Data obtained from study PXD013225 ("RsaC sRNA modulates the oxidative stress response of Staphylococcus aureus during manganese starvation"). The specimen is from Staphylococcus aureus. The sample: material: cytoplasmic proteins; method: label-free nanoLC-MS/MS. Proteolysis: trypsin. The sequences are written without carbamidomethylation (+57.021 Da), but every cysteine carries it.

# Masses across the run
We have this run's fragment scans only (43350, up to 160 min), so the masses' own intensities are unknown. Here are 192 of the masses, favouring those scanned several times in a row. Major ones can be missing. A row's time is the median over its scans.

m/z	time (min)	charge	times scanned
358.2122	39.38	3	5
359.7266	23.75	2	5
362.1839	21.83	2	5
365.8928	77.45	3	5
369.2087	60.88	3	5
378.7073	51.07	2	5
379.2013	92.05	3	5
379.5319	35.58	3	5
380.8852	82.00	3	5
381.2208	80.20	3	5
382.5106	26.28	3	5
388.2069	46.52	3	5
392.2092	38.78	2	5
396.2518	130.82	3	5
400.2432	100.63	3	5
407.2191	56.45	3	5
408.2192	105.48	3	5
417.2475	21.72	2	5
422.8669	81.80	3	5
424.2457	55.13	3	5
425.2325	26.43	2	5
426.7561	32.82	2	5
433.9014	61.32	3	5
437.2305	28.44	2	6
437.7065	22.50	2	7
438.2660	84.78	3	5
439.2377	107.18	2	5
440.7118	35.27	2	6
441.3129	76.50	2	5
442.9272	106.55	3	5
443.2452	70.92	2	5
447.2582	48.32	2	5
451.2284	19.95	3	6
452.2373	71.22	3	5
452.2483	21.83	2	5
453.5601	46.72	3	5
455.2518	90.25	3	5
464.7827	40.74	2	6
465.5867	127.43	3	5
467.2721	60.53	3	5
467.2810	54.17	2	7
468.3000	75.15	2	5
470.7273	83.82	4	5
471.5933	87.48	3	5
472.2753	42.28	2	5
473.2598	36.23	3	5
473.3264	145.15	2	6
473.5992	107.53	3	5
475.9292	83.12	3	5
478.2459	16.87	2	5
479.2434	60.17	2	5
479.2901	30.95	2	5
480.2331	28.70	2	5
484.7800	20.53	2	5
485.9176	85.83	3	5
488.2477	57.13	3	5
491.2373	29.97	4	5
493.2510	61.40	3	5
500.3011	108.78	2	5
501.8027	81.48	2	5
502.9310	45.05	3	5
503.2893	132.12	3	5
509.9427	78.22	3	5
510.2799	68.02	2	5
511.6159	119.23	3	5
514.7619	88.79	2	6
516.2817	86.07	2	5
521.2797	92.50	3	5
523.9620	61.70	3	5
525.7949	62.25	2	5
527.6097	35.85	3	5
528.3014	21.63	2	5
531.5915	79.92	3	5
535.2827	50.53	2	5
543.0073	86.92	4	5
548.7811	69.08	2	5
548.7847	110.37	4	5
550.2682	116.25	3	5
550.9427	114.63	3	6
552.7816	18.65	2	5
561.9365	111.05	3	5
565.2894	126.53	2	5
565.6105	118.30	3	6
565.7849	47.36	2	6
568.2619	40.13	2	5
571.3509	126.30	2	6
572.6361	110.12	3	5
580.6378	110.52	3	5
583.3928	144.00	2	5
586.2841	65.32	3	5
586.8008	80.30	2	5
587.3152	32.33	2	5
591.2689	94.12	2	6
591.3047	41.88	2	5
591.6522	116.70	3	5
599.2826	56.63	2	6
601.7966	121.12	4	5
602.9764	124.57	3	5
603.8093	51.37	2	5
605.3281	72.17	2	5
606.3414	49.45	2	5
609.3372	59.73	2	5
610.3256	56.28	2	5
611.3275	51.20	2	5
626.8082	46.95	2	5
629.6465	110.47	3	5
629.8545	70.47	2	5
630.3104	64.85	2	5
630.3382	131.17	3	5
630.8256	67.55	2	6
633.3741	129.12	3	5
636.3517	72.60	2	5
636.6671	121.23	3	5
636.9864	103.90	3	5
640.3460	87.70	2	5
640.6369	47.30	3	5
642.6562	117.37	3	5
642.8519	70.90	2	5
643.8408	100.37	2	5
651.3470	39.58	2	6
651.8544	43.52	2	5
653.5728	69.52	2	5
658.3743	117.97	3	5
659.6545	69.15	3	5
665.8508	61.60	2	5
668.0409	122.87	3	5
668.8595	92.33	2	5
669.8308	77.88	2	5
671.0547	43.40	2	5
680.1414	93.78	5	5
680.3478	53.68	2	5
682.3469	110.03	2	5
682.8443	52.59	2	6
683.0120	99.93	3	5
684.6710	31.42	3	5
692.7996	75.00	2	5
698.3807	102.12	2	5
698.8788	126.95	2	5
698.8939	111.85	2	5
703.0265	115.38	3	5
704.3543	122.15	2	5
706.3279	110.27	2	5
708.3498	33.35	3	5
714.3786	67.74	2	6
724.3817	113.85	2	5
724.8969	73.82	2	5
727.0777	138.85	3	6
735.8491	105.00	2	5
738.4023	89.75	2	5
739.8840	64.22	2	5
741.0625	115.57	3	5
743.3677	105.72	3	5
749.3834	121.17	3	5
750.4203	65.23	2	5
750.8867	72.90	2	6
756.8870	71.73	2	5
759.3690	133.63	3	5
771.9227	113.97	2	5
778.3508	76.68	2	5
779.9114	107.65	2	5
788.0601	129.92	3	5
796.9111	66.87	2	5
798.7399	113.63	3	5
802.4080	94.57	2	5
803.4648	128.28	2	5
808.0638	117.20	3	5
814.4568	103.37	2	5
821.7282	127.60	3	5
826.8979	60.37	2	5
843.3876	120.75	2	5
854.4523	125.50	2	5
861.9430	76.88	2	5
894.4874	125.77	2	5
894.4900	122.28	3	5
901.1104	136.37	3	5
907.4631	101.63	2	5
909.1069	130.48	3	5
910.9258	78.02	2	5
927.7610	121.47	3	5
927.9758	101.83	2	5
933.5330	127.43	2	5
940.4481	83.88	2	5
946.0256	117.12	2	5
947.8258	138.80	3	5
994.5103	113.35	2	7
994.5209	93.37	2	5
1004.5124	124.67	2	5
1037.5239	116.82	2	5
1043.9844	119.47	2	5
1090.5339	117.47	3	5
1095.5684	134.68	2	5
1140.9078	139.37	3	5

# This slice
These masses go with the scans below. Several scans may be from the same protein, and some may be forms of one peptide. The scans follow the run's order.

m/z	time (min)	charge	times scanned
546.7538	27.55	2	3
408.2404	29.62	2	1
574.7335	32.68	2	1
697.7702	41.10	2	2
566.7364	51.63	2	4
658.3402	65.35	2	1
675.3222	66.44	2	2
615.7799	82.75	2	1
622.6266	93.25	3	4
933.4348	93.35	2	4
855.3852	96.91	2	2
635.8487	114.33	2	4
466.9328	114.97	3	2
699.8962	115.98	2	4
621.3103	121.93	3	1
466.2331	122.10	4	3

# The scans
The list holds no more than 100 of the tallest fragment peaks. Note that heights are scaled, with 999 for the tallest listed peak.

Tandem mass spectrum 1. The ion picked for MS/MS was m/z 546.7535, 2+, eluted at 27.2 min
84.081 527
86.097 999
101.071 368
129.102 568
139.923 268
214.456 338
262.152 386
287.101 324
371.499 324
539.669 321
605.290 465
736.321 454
Peak labels: 605.290 [y5] | 736.321 [y6] | 129.102 [y1-18] | 84.081 [imm. K-17] | 86.097 [imm. L/I] | 101.071 [imm. Q]
Suggested sequence: LDQMDQQSK - fairly confident, 90%
Protein: Protein-arginine kinase (mcsB, P65205)

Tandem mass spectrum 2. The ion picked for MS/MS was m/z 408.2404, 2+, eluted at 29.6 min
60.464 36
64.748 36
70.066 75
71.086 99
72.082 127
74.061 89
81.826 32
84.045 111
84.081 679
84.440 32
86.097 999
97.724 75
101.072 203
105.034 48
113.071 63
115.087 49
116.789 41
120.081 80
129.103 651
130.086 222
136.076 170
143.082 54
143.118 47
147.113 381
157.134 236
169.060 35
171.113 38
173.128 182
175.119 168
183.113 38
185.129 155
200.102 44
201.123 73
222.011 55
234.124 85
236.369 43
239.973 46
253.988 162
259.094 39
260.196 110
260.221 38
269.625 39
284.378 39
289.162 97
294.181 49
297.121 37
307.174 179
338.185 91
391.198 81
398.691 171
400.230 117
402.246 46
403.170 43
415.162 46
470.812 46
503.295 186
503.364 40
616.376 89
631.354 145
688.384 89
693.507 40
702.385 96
Peak labels: 175.119 [y1] | 289.162 [y2] | 402.246 [y3] | 503.295 [y4] | 631.354 [y5] | 702.385 [y6] | 185.129 [b2] | 307.174 [y5-18^2] | 157.134 [a2] | 74.061 [imm. T] | 84.045 [imm. Q-17] | 86.097 [imm. L/I] | 101.072 [imm. Q]
Suggested sequence: IAQTINR - confident, 99%
Protein: Protein-arginine kinase (mcsB, P65205)

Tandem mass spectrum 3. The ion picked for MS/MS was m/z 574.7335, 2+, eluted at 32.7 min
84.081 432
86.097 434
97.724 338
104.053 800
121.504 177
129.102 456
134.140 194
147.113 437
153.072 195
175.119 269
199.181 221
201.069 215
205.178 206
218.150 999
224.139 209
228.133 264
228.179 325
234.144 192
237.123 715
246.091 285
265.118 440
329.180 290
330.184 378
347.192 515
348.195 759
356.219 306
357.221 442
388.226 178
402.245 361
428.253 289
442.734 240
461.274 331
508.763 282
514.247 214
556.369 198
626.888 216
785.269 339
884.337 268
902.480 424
Peak labels: 147.113 [y1] | 234.144 [y2] | 785.269 [y6] | 884.337 [y7] | 265.118 [b2] | 129.102 [y1-18] | 237.123 [a2] | 84.081 [imm. K-17] | 104.053 [imm. M]
Suggested sequence: TYVCEDM(+15.99)SK - confident, 99%
Protein: Alpha-helical coiled-coil protein (srpF, A0AAN1ZQ61)

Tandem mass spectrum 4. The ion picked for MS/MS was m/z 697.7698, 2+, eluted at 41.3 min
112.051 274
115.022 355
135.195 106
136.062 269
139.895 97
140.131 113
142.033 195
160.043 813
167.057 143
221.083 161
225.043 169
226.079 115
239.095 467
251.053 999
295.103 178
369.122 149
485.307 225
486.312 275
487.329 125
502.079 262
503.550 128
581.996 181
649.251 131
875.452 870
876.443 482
Peak labels: no assignments
Suggested sequence: none found

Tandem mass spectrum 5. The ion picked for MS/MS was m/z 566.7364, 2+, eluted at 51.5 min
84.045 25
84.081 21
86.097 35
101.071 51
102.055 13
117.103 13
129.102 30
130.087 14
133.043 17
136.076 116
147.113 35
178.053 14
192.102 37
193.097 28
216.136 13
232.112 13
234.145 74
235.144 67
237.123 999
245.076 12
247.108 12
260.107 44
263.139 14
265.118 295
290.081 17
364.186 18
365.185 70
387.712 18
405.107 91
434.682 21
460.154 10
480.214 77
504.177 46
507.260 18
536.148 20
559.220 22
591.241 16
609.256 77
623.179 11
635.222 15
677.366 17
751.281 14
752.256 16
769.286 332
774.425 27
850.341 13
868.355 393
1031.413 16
Relative to scan 3, this peptide measures about 15.99 Da lighter. Shared peaks include scan 3's b2, y1 and y2. Shifted by that mass: that scan's y6 to 769.286, y7 to 868.355.
Peak labels: 147.113 [y1] | 234.145 [y2] | 365.185 [y3] | 480.214 [y4] | 609.256 [y5] | 769.286 [y6] | 868.355 [y7] | 434.682 [y7^2] | 1031.413 [y8] | 265.118 [b2] | 364.186 [b3] | 129.102 [y1-18] | 130.087 [y1-17] | 216.136 [y2-18] | 591.241 [y5-18] | 751.281 [y6-18] | 752.256 [y6-17] | 850.341 [y7-18] | 247.108 [b2-18] | 237.123 [a2] | 232.112 [int(VC-28)] | 235.144 [int(YV-28)] | 245.076 [int(ED)] | 260.107 [int(VC)] | 263.139 [int(YV)] | 290.081 [int(CE)] | 405.107 [int(CED)] | 504.177 [int(VCED)] | 536.148 [int(CEDM)] | 84.045 [imm. E-18] | 84.081 [imm. K-17] | 102.055 [imm. E] | 133.043 [imm. C(cam)] | 136.076 [imm. Y]
Suggested sequence: TYVCEDMSK - confident, 99%
Protein: Alpha-helical coiled-coil protein (srpF, A0AAN1ZQ61)

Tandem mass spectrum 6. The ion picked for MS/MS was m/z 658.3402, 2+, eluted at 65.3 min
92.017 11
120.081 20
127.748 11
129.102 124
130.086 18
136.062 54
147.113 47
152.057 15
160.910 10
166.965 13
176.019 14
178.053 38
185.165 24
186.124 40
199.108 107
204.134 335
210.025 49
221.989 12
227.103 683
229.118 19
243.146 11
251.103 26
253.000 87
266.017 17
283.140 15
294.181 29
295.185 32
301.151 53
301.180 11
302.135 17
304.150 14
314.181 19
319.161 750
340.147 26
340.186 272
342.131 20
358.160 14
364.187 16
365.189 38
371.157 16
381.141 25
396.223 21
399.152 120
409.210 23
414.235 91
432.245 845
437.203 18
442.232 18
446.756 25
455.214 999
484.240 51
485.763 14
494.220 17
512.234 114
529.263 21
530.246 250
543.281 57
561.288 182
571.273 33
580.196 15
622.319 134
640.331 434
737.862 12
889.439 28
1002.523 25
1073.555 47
Peak labels: no assignments
Suggested sequence: none found

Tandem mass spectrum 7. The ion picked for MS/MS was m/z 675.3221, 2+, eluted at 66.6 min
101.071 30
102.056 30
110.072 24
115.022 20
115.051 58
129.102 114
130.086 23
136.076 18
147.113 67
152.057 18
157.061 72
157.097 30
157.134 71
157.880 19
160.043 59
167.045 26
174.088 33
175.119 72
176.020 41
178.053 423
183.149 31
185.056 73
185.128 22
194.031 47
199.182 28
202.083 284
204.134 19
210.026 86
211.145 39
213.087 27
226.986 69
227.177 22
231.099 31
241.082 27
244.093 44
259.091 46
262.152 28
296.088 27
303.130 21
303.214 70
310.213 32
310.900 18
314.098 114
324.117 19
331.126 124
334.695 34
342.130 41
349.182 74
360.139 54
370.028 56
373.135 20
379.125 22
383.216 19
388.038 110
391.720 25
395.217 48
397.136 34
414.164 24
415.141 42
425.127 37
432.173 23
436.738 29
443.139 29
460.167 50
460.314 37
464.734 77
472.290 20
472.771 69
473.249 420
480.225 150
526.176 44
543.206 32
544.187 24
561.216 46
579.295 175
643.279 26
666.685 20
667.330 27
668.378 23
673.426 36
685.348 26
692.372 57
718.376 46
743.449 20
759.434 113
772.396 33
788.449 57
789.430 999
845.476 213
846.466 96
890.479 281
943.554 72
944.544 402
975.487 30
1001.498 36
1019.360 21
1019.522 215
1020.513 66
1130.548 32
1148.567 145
Peak labels: 175.119 [y1] | 262.152 [y2] | 349.182 [y3] | 480.225 [y4] | 579.295 [y5] | 692.372 [y6] | 789.430 [y7] | 395.217 [y7^2] | 890.479 [y8] | 1019.522 [y9] | 1148.567 [y10] | 202.083 [b2] | 331.126 [b3] | 460.167 [b4] | 561.216 [b5] | 772.396 [y7-17] | 436.738 [y8-18^2] | 1130.548 [y10-18] | 185.056 [b2-17] | 314.098 [b3-17] | 443.139 [b4-17] | 543.206 [b5-18] | 544.187 [b5-17] | 174.088 [a2] | 303.130 [a3] | 432.173 [a4] | 183.149 [int(PI-28)] | 211.145 [int(PI)] | 213.087 [int(ET-18)] | 231.099 [int(ET)] | 241.082 [int(EE-18)] | 244.093 [int(NE)] | 259.091 [int(EE)] | 310.213 [int(PIV)] | 342.130 [int(EET-18)] | 360.139 [int(EET)] | 373.135 [int(NEE)] | 102.056 [imm. E]
Suggested sequence: SNEETPIVMSSR - confident, 99%
Protein: Protein-arginine kinase (mcsB, P65205)

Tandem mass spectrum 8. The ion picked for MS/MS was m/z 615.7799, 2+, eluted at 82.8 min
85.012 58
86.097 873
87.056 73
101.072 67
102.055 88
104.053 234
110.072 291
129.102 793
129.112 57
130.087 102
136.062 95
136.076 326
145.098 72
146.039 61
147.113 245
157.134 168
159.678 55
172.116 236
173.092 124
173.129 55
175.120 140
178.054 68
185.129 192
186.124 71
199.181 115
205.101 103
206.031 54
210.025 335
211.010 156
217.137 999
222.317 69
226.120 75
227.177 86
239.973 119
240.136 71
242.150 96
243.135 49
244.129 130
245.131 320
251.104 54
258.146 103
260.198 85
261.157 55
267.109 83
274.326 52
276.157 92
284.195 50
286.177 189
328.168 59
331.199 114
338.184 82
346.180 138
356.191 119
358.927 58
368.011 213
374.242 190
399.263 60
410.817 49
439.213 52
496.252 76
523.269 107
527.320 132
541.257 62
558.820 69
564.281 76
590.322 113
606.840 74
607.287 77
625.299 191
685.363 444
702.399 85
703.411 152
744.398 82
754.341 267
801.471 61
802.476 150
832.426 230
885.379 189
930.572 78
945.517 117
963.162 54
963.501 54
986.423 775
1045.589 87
Peak labels: 175.120 [y1] | 338.184 [y2] | 496.252 [y4] | 625.299 [y5] | 754.341 [y6] | 885.379 [y7] | 986.423 [y8] | 245.131 [b2] | 346.180 [b3] | 607.287 [y5-18] | 541.257 [y9-18^2] | 328.168 [b3-18] | 217.137 [a2] | 86.097 [imm. L/I] | 102.055 [imm. E] | 104.053 [imm. M] | 136.076 [imm. Y]
Suggested sequence: MITMEEASYR - confident, 99%
Protein: Protein-arginine kinase (mcsB, P65205)
Further peaks fit a co-eluting peptide: TAIIFPGQGAQK (2+, m/z 615.85): 147.113 [y1] | 173.092 [b2] | 286.177 [b3] | 399.263 [b4] | 685.363 [y7] | 945.517 [y9]

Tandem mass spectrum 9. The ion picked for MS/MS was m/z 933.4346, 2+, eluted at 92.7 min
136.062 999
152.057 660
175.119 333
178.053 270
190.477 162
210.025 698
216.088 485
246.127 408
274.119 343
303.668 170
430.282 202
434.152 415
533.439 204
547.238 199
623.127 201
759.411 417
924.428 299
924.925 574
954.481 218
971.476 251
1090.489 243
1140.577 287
Peak labels: 175.119 [y1] | 430.282 [y3] | 759.411 [y6] | 971.476 [y8] | 274.119 [b2] | 434.152 [b3] | 547.238 [b4] | 954.481 [y8-17] | 246.127 [a2] | 924.428 [p-18^2] | 924.925 [p-17^2]
Suggested sequence: CICLYNAPDEEAVRR - confident, 99%
Protein: Alpha-helical coiled-coil protein (srpF, A0AAN1ZQ61)

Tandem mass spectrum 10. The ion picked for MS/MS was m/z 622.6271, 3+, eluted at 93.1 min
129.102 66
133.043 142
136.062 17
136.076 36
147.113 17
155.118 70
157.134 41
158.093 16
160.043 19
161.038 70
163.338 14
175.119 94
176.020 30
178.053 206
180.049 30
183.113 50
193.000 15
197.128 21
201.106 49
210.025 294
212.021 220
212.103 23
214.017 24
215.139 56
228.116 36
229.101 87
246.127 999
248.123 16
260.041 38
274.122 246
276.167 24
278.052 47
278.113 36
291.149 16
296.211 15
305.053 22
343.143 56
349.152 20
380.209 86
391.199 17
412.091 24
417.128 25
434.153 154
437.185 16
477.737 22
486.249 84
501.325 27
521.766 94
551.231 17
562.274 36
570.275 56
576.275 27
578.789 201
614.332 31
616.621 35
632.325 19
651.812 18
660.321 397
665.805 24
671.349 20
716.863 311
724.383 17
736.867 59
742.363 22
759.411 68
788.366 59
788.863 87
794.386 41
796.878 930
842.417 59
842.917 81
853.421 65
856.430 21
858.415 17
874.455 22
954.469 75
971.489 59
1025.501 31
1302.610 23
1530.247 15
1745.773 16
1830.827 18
Same neutral mass as scan 9, in a different charge state and at about the same time. Recurring here: that scan's b2, b3, y1, y6 and y8.
Peak labels: 175.119 [y1] | 501.325 [y4] | 759.411 [y6] | 380.209 [y6^2] | 971.489 [y8] | 486.249 [y8^2] | 521.766 [y9^2] | 578.789 [y10^2] | 660.321 [y11^2] | 716.863 [y12^2] | 796.878 [y13^2] | 853.421 [y14^2] | 274.122 [b2] | 434.153 [b3] | 158.093 [y1-17] | 856.430 [y7-18] | 954.469 [y8-17] | 477.737 [y8-17^2] | 1025.501 [y9-17] | 570.275 [y10-17^2] | 1302.610 [y11-17] | 651.812 [y11-17^2] | 788.366 [y13-17^2] | 133.043 [a1] | 246.127 [a2] | 616.621 [p-18^3] | 278.113 [int(YN)] | 349.152 [int(YNA)] | 391.199 [int(LYN)] | 437.185 [int(CLY)] | 551.231 [int(CLYN)] | 136.076 [imm. Y] | 788.863 [y13-17^2+i]
Suggested sequence: CICLYNAPDEEAVRR - confident, 99%
Protein: Alpha-helical coiled-coil protein (srpF, A0AAN1ZQ61)

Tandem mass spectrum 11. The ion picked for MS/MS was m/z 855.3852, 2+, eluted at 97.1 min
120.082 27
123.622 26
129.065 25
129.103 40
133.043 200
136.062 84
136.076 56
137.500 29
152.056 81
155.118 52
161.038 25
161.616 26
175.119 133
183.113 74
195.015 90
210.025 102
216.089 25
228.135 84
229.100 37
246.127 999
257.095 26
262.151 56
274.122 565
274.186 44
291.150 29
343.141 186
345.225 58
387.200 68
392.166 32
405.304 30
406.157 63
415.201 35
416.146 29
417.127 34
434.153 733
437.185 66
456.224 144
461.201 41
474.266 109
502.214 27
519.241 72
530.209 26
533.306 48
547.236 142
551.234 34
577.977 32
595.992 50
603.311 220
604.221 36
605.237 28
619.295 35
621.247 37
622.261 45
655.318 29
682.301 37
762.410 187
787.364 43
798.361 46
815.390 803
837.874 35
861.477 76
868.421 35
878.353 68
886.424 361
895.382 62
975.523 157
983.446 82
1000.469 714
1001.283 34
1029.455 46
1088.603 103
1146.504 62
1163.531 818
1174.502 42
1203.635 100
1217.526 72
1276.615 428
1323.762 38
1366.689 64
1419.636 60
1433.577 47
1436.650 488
Against scan 9, this peptide measures about 156.10 Da lighter. Shared peaks include scan 9's b2, b3, b4 and y1. Moved by the same mass: scan 9's y3 to 274.186 (y2 here), y6 to 603.311 (y5 here), y8 to 815.390 (y7 here).
Peak labels: 175.119 [y1] | 274.186 [y2] | 345.225 [y3] | 474.266 [y4] | 603.311 [y5] | 815.390 [y7] | 886.424 [y8] | 1000.469 [y9] | 1163.531 [y10] | 1276.615 [y11] | 1436.650 [y12] | 274.122 [b2] | 434.153 [b3] | 547.236 [b4] | 895.382 [b7] | 798.361 [y7-17] | 868.421 [y8-18] | 983.446 [y9-17] | 1146.504 [y10-17] | 416.146 [b3-18] | 878.353 [b7-17] | 133.043 [a1] | 246.127 [a2] | 406.157 [a3] | 519.241 [a4] | 437.185 [int(CLY)] | 136.076 [imm. Y]
Suggested sequence: CICLYNAPDEEAVR - confident, 99%
Protein: Alpha-helical coiled-coil protein (srpF, A0AAN1ZQ61)
Further peaks fit a co-eluting peptide: LNDYDLNVTQATVSR (2+, m/z 854.93): 228.135 [b2] | 262.151 [y2] | 533.306 [y5] | 621.247 [b5] | 762.410 [y7] | 861.477 [y8] | 975.523 [y9] | 1088.603 [y10] | 1203.635 [y11] | 1366.689 [y12]

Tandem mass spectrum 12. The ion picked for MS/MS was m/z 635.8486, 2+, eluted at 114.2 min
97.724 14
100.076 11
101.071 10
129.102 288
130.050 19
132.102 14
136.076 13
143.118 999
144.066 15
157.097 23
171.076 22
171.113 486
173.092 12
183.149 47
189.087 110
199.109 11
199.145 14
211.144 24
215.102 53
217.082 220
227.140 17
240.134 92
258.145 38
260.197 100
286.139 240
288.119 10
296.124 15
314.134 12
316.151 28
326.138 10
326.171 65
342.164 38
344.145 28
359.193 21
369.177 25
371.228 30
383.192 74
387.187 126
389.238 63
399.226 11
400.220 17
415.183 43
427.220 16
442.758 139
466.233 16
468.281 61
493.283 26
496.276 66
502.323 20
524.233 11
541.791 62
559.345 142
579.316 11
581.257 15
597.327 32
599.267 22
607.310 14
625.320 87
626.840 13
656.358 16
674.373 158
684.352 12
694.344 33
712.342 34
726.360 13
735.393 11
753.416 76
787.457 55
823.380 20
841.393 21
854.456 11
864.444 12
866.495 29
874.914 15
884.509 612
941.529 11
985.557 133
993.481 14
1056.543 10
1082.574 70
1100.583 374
Peak labels: 132.102 [y1] | 260.197 [y2] | 389.238 [y3] | 502.323 [y4] | 559.345 [y5] | 674.373 [y6] | 787.457 [y7] | 884.509 [y8] | 442.758 [y8^2] | 985.557 [y9] | 493.283 [y9^2] | 1100.583 [y10] | 171.113 [b2] | 286.139 [b3] | 387.187 [b4] | 597.327 [b6] | 371.228 [y3-18] | 656.358 [y6-18] | 866.495 [y8-18] | 1082.574 [y10-18] | 541.791 [y10-18^2] | 369.177 [b4-18] | 466.233 [b5-18] | 579.316 [b6-18] | 694.344 [b7-18] | 864.444 [b9-18] | 993.481 [b10-18] | 143.118 [a2] | 258.145 [a3] | 359.193 [a4] | 626.840 [p-18^2] | 183.149 [int(PI-28)] | 189.087 [int(DT-28)] | 199.109 [int(TP)] | 211.144 [int(PI)] | 215.102 [int(VD)] | 217.082 [int(DT)] | 296.124 [int(DTP-18)] | 314.134 [int(DTP)] | 316.151 [int(VDT)] | 326.171 [int(PID)] | 383.192 [int(PIDG)] | 399.226 [int(IDGI)] | 415.183 [int(DGIE)] | 427.220 [int(DTPI)] | 496.276 [int(PIDGI)] | 625.320 [int(PIDGIE)]
Suggested sequence: AVDTPIDGIEKL - confident, 99%
Protein: Alpha-helical coiled-coil protein (srpF, A0AAN1ZQ61)

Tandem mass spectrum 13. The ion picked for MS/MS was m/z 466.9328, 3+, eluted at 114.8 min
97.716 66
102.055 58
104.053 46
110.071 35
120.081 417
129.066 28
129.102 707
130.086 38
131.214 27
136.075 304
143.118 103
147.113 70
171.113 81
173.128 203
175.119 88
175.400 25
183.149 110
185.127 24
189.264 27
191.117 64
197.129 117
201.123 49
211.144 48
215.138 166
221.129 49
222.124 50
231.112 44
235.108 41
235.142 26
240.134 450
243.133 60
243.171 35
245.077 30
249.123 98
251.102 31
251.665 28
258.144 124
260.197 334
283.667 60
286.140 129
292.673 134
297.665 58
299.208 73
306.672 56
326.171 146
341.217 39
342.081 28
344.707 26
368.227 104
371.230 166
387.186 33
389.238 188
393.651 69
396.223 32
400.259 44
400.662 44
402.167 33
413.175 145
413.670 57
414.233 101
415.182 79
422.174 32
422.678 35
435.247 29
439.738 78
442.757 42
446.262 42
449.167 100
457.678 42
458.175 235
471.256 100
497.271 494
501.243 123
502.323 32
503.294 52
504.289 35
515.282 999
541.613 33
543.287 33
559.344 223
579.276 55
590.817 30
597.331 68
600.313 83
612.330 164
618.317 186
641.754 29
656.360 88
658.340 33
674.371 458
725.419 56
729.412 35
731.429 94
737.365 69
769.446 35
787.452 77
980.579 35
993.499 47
Compared with scan 12, this peptide measures about 128.09 Da heavier. Shared peaks include that scan's y2, y3, y4, y5, y6, y7 and y8^2. Shifted by that mass: that scan's b2 to 299.208 (b3 here), b3 to 414.233 (b4 here), b4 to 515.282 (b5 here), b6 to 725.419 (b7 here).
Peak labels: 260.197 [y2] | 389.238 [y3] | 502.323 [y4] | 251.665 [y4^2] | 559.344 [y5] | 674.371 [y6] | 787.452 [y7] | 442.757 [y8^2] | 299.208 [b3] | 414.233 [b4] | 515.282 [b5] | 258.144 [b5^2] | 612.330 [b6] | 306.672 [b6^2] | 725.419 [b7] | 243.171 [y2-17] | 371.230 [y3-18] | 656.360 [y6-18] | 769.446 [y7-18] | 396.223 [b4-18] | 497.271 [b5-18] | 297.665 [b6-18^2] | 286.140 [int(AVD)] | 326.171 [int(PID)] | 387.186 [int(AVDT)] | 415.182 [int(DGIE)] | 102.055 [imm. E]
Suggested sequence: KAVDTPIDGIEKL - confident, 99%
Protein: Alpha-helical coiled-coil protein (srpF, A0AAN1ZQ61)

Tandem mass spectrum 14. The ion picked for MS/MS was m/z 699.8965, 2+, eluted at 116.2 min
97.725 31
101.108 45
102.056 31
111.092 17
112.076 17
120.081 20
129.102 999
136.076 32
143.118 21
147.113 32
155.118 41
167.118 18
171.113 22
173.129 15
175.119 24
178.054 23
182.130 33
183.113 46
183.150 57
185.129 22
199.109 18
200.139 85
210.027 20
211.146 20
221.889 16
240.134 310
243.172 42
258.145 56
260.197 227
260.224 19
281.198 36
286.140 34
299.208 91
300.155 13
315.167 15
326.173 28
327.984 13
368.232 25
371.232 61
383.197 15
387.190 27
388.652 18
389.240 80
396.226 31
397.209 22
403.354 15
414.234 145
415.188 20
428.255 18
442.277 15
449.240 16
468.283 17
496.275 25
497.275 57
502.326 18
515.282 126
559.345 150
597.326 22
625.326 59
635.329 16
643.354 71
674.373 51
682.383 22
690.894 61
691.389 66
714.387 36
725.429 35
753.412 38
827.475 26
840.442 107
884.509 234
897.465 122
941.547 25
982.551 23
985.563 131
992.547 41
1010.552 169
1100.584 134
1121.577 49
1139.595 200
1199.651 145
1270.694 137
Same neutral mass as scan 13, in a different charge state. The peaks in common include that scan's b3, b4, b5, y2, y3, y4, y5 and y6.
Peak labels: 260.197 [y2] | 389.240 [y3] | 502.326 [y4] | 559.345 [y5] | 674.373 [y6] | 884.509 [y8] | 985.563 [y9] | 1100.584 [y10] | 1199.651 [y11] | 1270.694 [y12] | 200.139 [b2] | 299.208 [b3] | 414.234 [b4] | 515.282 [b5] | 840.442 [b8] | 897.465 [b9] | 449.240 [b9^2] | 1010.552 [b10] | 1139.595 [b11] | 243.172 [y2-17] | 371.232 [y3-18] | 182.130 [b2-18] | 183.113 [b2-17] | 281.198 [b3-18] | 396.226 [b4-18] | 397.209 [b4-17] | 497.275 [b5-18] | 992.547 [b10-18] | 1121.577 [b11-18] | 101.108 [a1] | 982.551 [a10] | 690.894 [p-18^2] | 691.389 [p-17^2] | 143.118 [int(AV-28)] | 171.113 [int(AV)] | 183.150 [int(PI-28)] | 199.109 [int(TP)] | 211.146 [int(PI)] | 240.134 [int(EK-18)] | 258.145 [int(EK)] | 286.140 [int(AVD)] | 300.155 [int(GIE)] | 326.173 [int(PID)] | 387.190 [int(AVDT)] | 496.275 [int(PIDGI)] | 102.056 [imm. E]
Suggested sequence: KAVDTPIDGIEKL - confident, 99%
Protein: Alpha-helical coiled-coil protein (srpF, A0AAN1ZQ61)

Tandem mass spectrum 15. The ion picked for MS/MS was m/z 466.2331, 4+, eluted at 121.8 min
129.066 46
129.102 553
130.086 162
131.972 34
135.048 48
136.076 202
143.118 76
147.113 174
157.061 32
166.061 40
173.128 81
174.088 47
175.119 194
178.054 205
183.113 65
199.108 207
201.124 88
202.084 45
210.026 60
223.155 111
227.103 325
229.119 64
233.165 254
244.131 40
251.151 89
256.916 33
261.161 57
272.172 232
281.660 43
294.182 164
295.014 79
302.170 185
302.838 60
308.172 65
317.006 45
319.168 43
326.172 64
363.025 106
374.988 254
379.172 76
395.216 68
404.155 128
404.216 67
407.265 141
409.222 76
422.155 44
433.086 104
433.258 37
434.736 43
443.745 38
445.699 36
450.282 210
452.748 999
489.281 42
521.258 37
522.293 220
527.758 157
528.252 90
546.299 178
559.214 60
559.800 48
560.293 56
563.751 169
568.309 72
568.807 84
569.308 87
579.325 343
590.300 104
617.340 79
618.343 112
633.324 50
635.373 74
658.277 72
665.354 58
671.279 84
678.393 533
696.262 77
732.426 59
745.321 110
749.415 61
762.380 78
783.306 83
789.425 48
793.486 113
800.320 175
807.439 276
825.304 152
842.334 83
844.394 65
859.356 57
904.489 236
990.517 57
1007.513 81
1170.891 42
Peak labels: 175.119 [y1] | 450.282 [y3] | 579.325 [y4] | 678.393 [y5] | 807.439 [y6] | 404.216 [y6^2] | 904.489 [y7] | 452.748 [y7^2] | 302.170 [y7^3] | 521.258 [y12^3] | 202.084 [b2] | 859.356 [b7] | 528.252 [b9^2] | 844.394 [b14^2] | 433.258 [y3-17] | 789.425 [y6-18] | 395.216 [y6-18^2] | 443.745 [y7-18^2] | 842.334 [b7-17] | 174.088 [a2] | 326.172 [int(EVP)] | 422.155 [int(YEE)] | 559.214 [int(HYEE)] | 136.076 [imm. Y]
Suggested sequence: NSVHYEEVPEVEFKR - confident, 99%
Protein: Alpha-helical coiled-coil protein (srpF, A0AAN1ZQ61)

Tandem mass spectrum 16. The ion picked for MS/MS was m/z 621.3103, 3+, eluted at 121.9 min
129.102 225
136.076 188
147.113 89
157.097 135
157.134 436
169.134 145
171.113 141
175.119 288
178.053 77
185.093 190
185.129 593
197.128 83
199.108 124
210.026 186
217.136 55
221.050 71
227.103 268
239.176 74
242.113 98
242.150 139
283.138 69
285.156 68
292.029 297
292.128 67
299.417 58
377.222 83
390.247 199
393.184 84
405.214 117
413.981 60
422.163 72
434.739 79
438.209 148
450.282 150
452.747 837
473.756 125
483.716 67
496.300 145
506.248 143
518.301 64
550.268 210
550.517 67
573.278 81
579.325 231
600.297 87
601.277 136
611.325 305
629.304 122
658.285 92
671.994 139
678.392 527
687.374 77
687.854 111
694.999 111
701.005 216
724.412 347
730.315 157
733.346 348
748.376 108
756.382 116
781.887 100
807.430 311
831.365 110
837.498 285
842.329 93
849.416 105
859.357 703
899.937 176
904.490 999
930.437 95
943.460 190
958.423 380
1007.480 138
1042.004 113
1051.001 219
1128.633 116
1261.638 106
The same neutral mass as scan 15, in a different charge state and at about the same time. Shared peaks include that scan's b7, y1, y3, y4, y5, y6, y7 and y7^2.
Peak labels: 175.119 [y1] | 450.282 [y3] | 579.325 [y4] | 678.392 [y5] | 807.430 [y6] | 904.490 [y7] | 452.747 [y7^2] | 1261.638 [y10] | 438.209 [b4] | 601.277 [b5] | 730.315 [b6] | 859.357 [b7] | 958.423 [b8] | 283.138 [b3-18] | 842.329 [b7-17] | 573.278 [a5] | 831.365 [a7] | 930.437 [a8] | 405.214 [int(EFK)] | 136.076 [imm. Y]
Suggested sequence: NSVHYEEVPEVEFKR - confident, 99%
Protein: Alpha-helical coiled-coil protein (srpF, A0AAN1ZQ61)

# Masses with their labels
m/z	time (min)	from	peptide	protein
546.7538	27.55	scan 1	LDQMDQQSK	mcsB
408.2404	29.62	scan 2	IAQTINR	mcsB
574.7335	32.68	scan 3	TYVCEDM(+15.99)SK	srpF
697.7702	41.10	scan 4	unknown	-
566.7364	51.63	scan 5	TYVCEDMSK	srpF
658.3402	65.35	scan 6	unknown	-
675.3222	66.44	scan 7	SNEETPIVMSSR	mcsB
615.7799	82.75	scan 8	MITMEEASYR	mcsB
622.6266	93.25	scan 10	CICLYNAPDEEAVRR	srpF
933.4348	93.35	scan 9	CICLYNAPDEEAVRR	srpF
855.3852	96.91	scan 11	CICLYNAPDEEAVR	srpF
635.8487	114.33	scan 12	AVDTPIDGIEKL	srpF
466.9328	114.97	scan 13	KAVDTPIDGIEKL	srpF
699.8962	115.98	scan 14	KAVDTPIDGIEKL	srpF
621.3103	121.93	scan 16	NSVHYEEVPEVEFKR	srpF
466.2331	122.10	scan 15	NSVHYEEVPEVEFKR	srpF

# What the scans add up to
- Scans 1, 2, 7 and 8: 4 peptides of Protein-arginine kinase (mcsB, P65205). These scans cover residues 15-26, 67-75, 185-191 and 272-281 of its 335 residues.
- Scans 3, 5, 9, 10, 11, 12, 13, 14, 15 and 16: 6 peptides of Alpha-helical coiled-coil protein (srpF, A0AAN1ZQ61). These scans cover residues 117-155 and 158-170 of its 170 residues.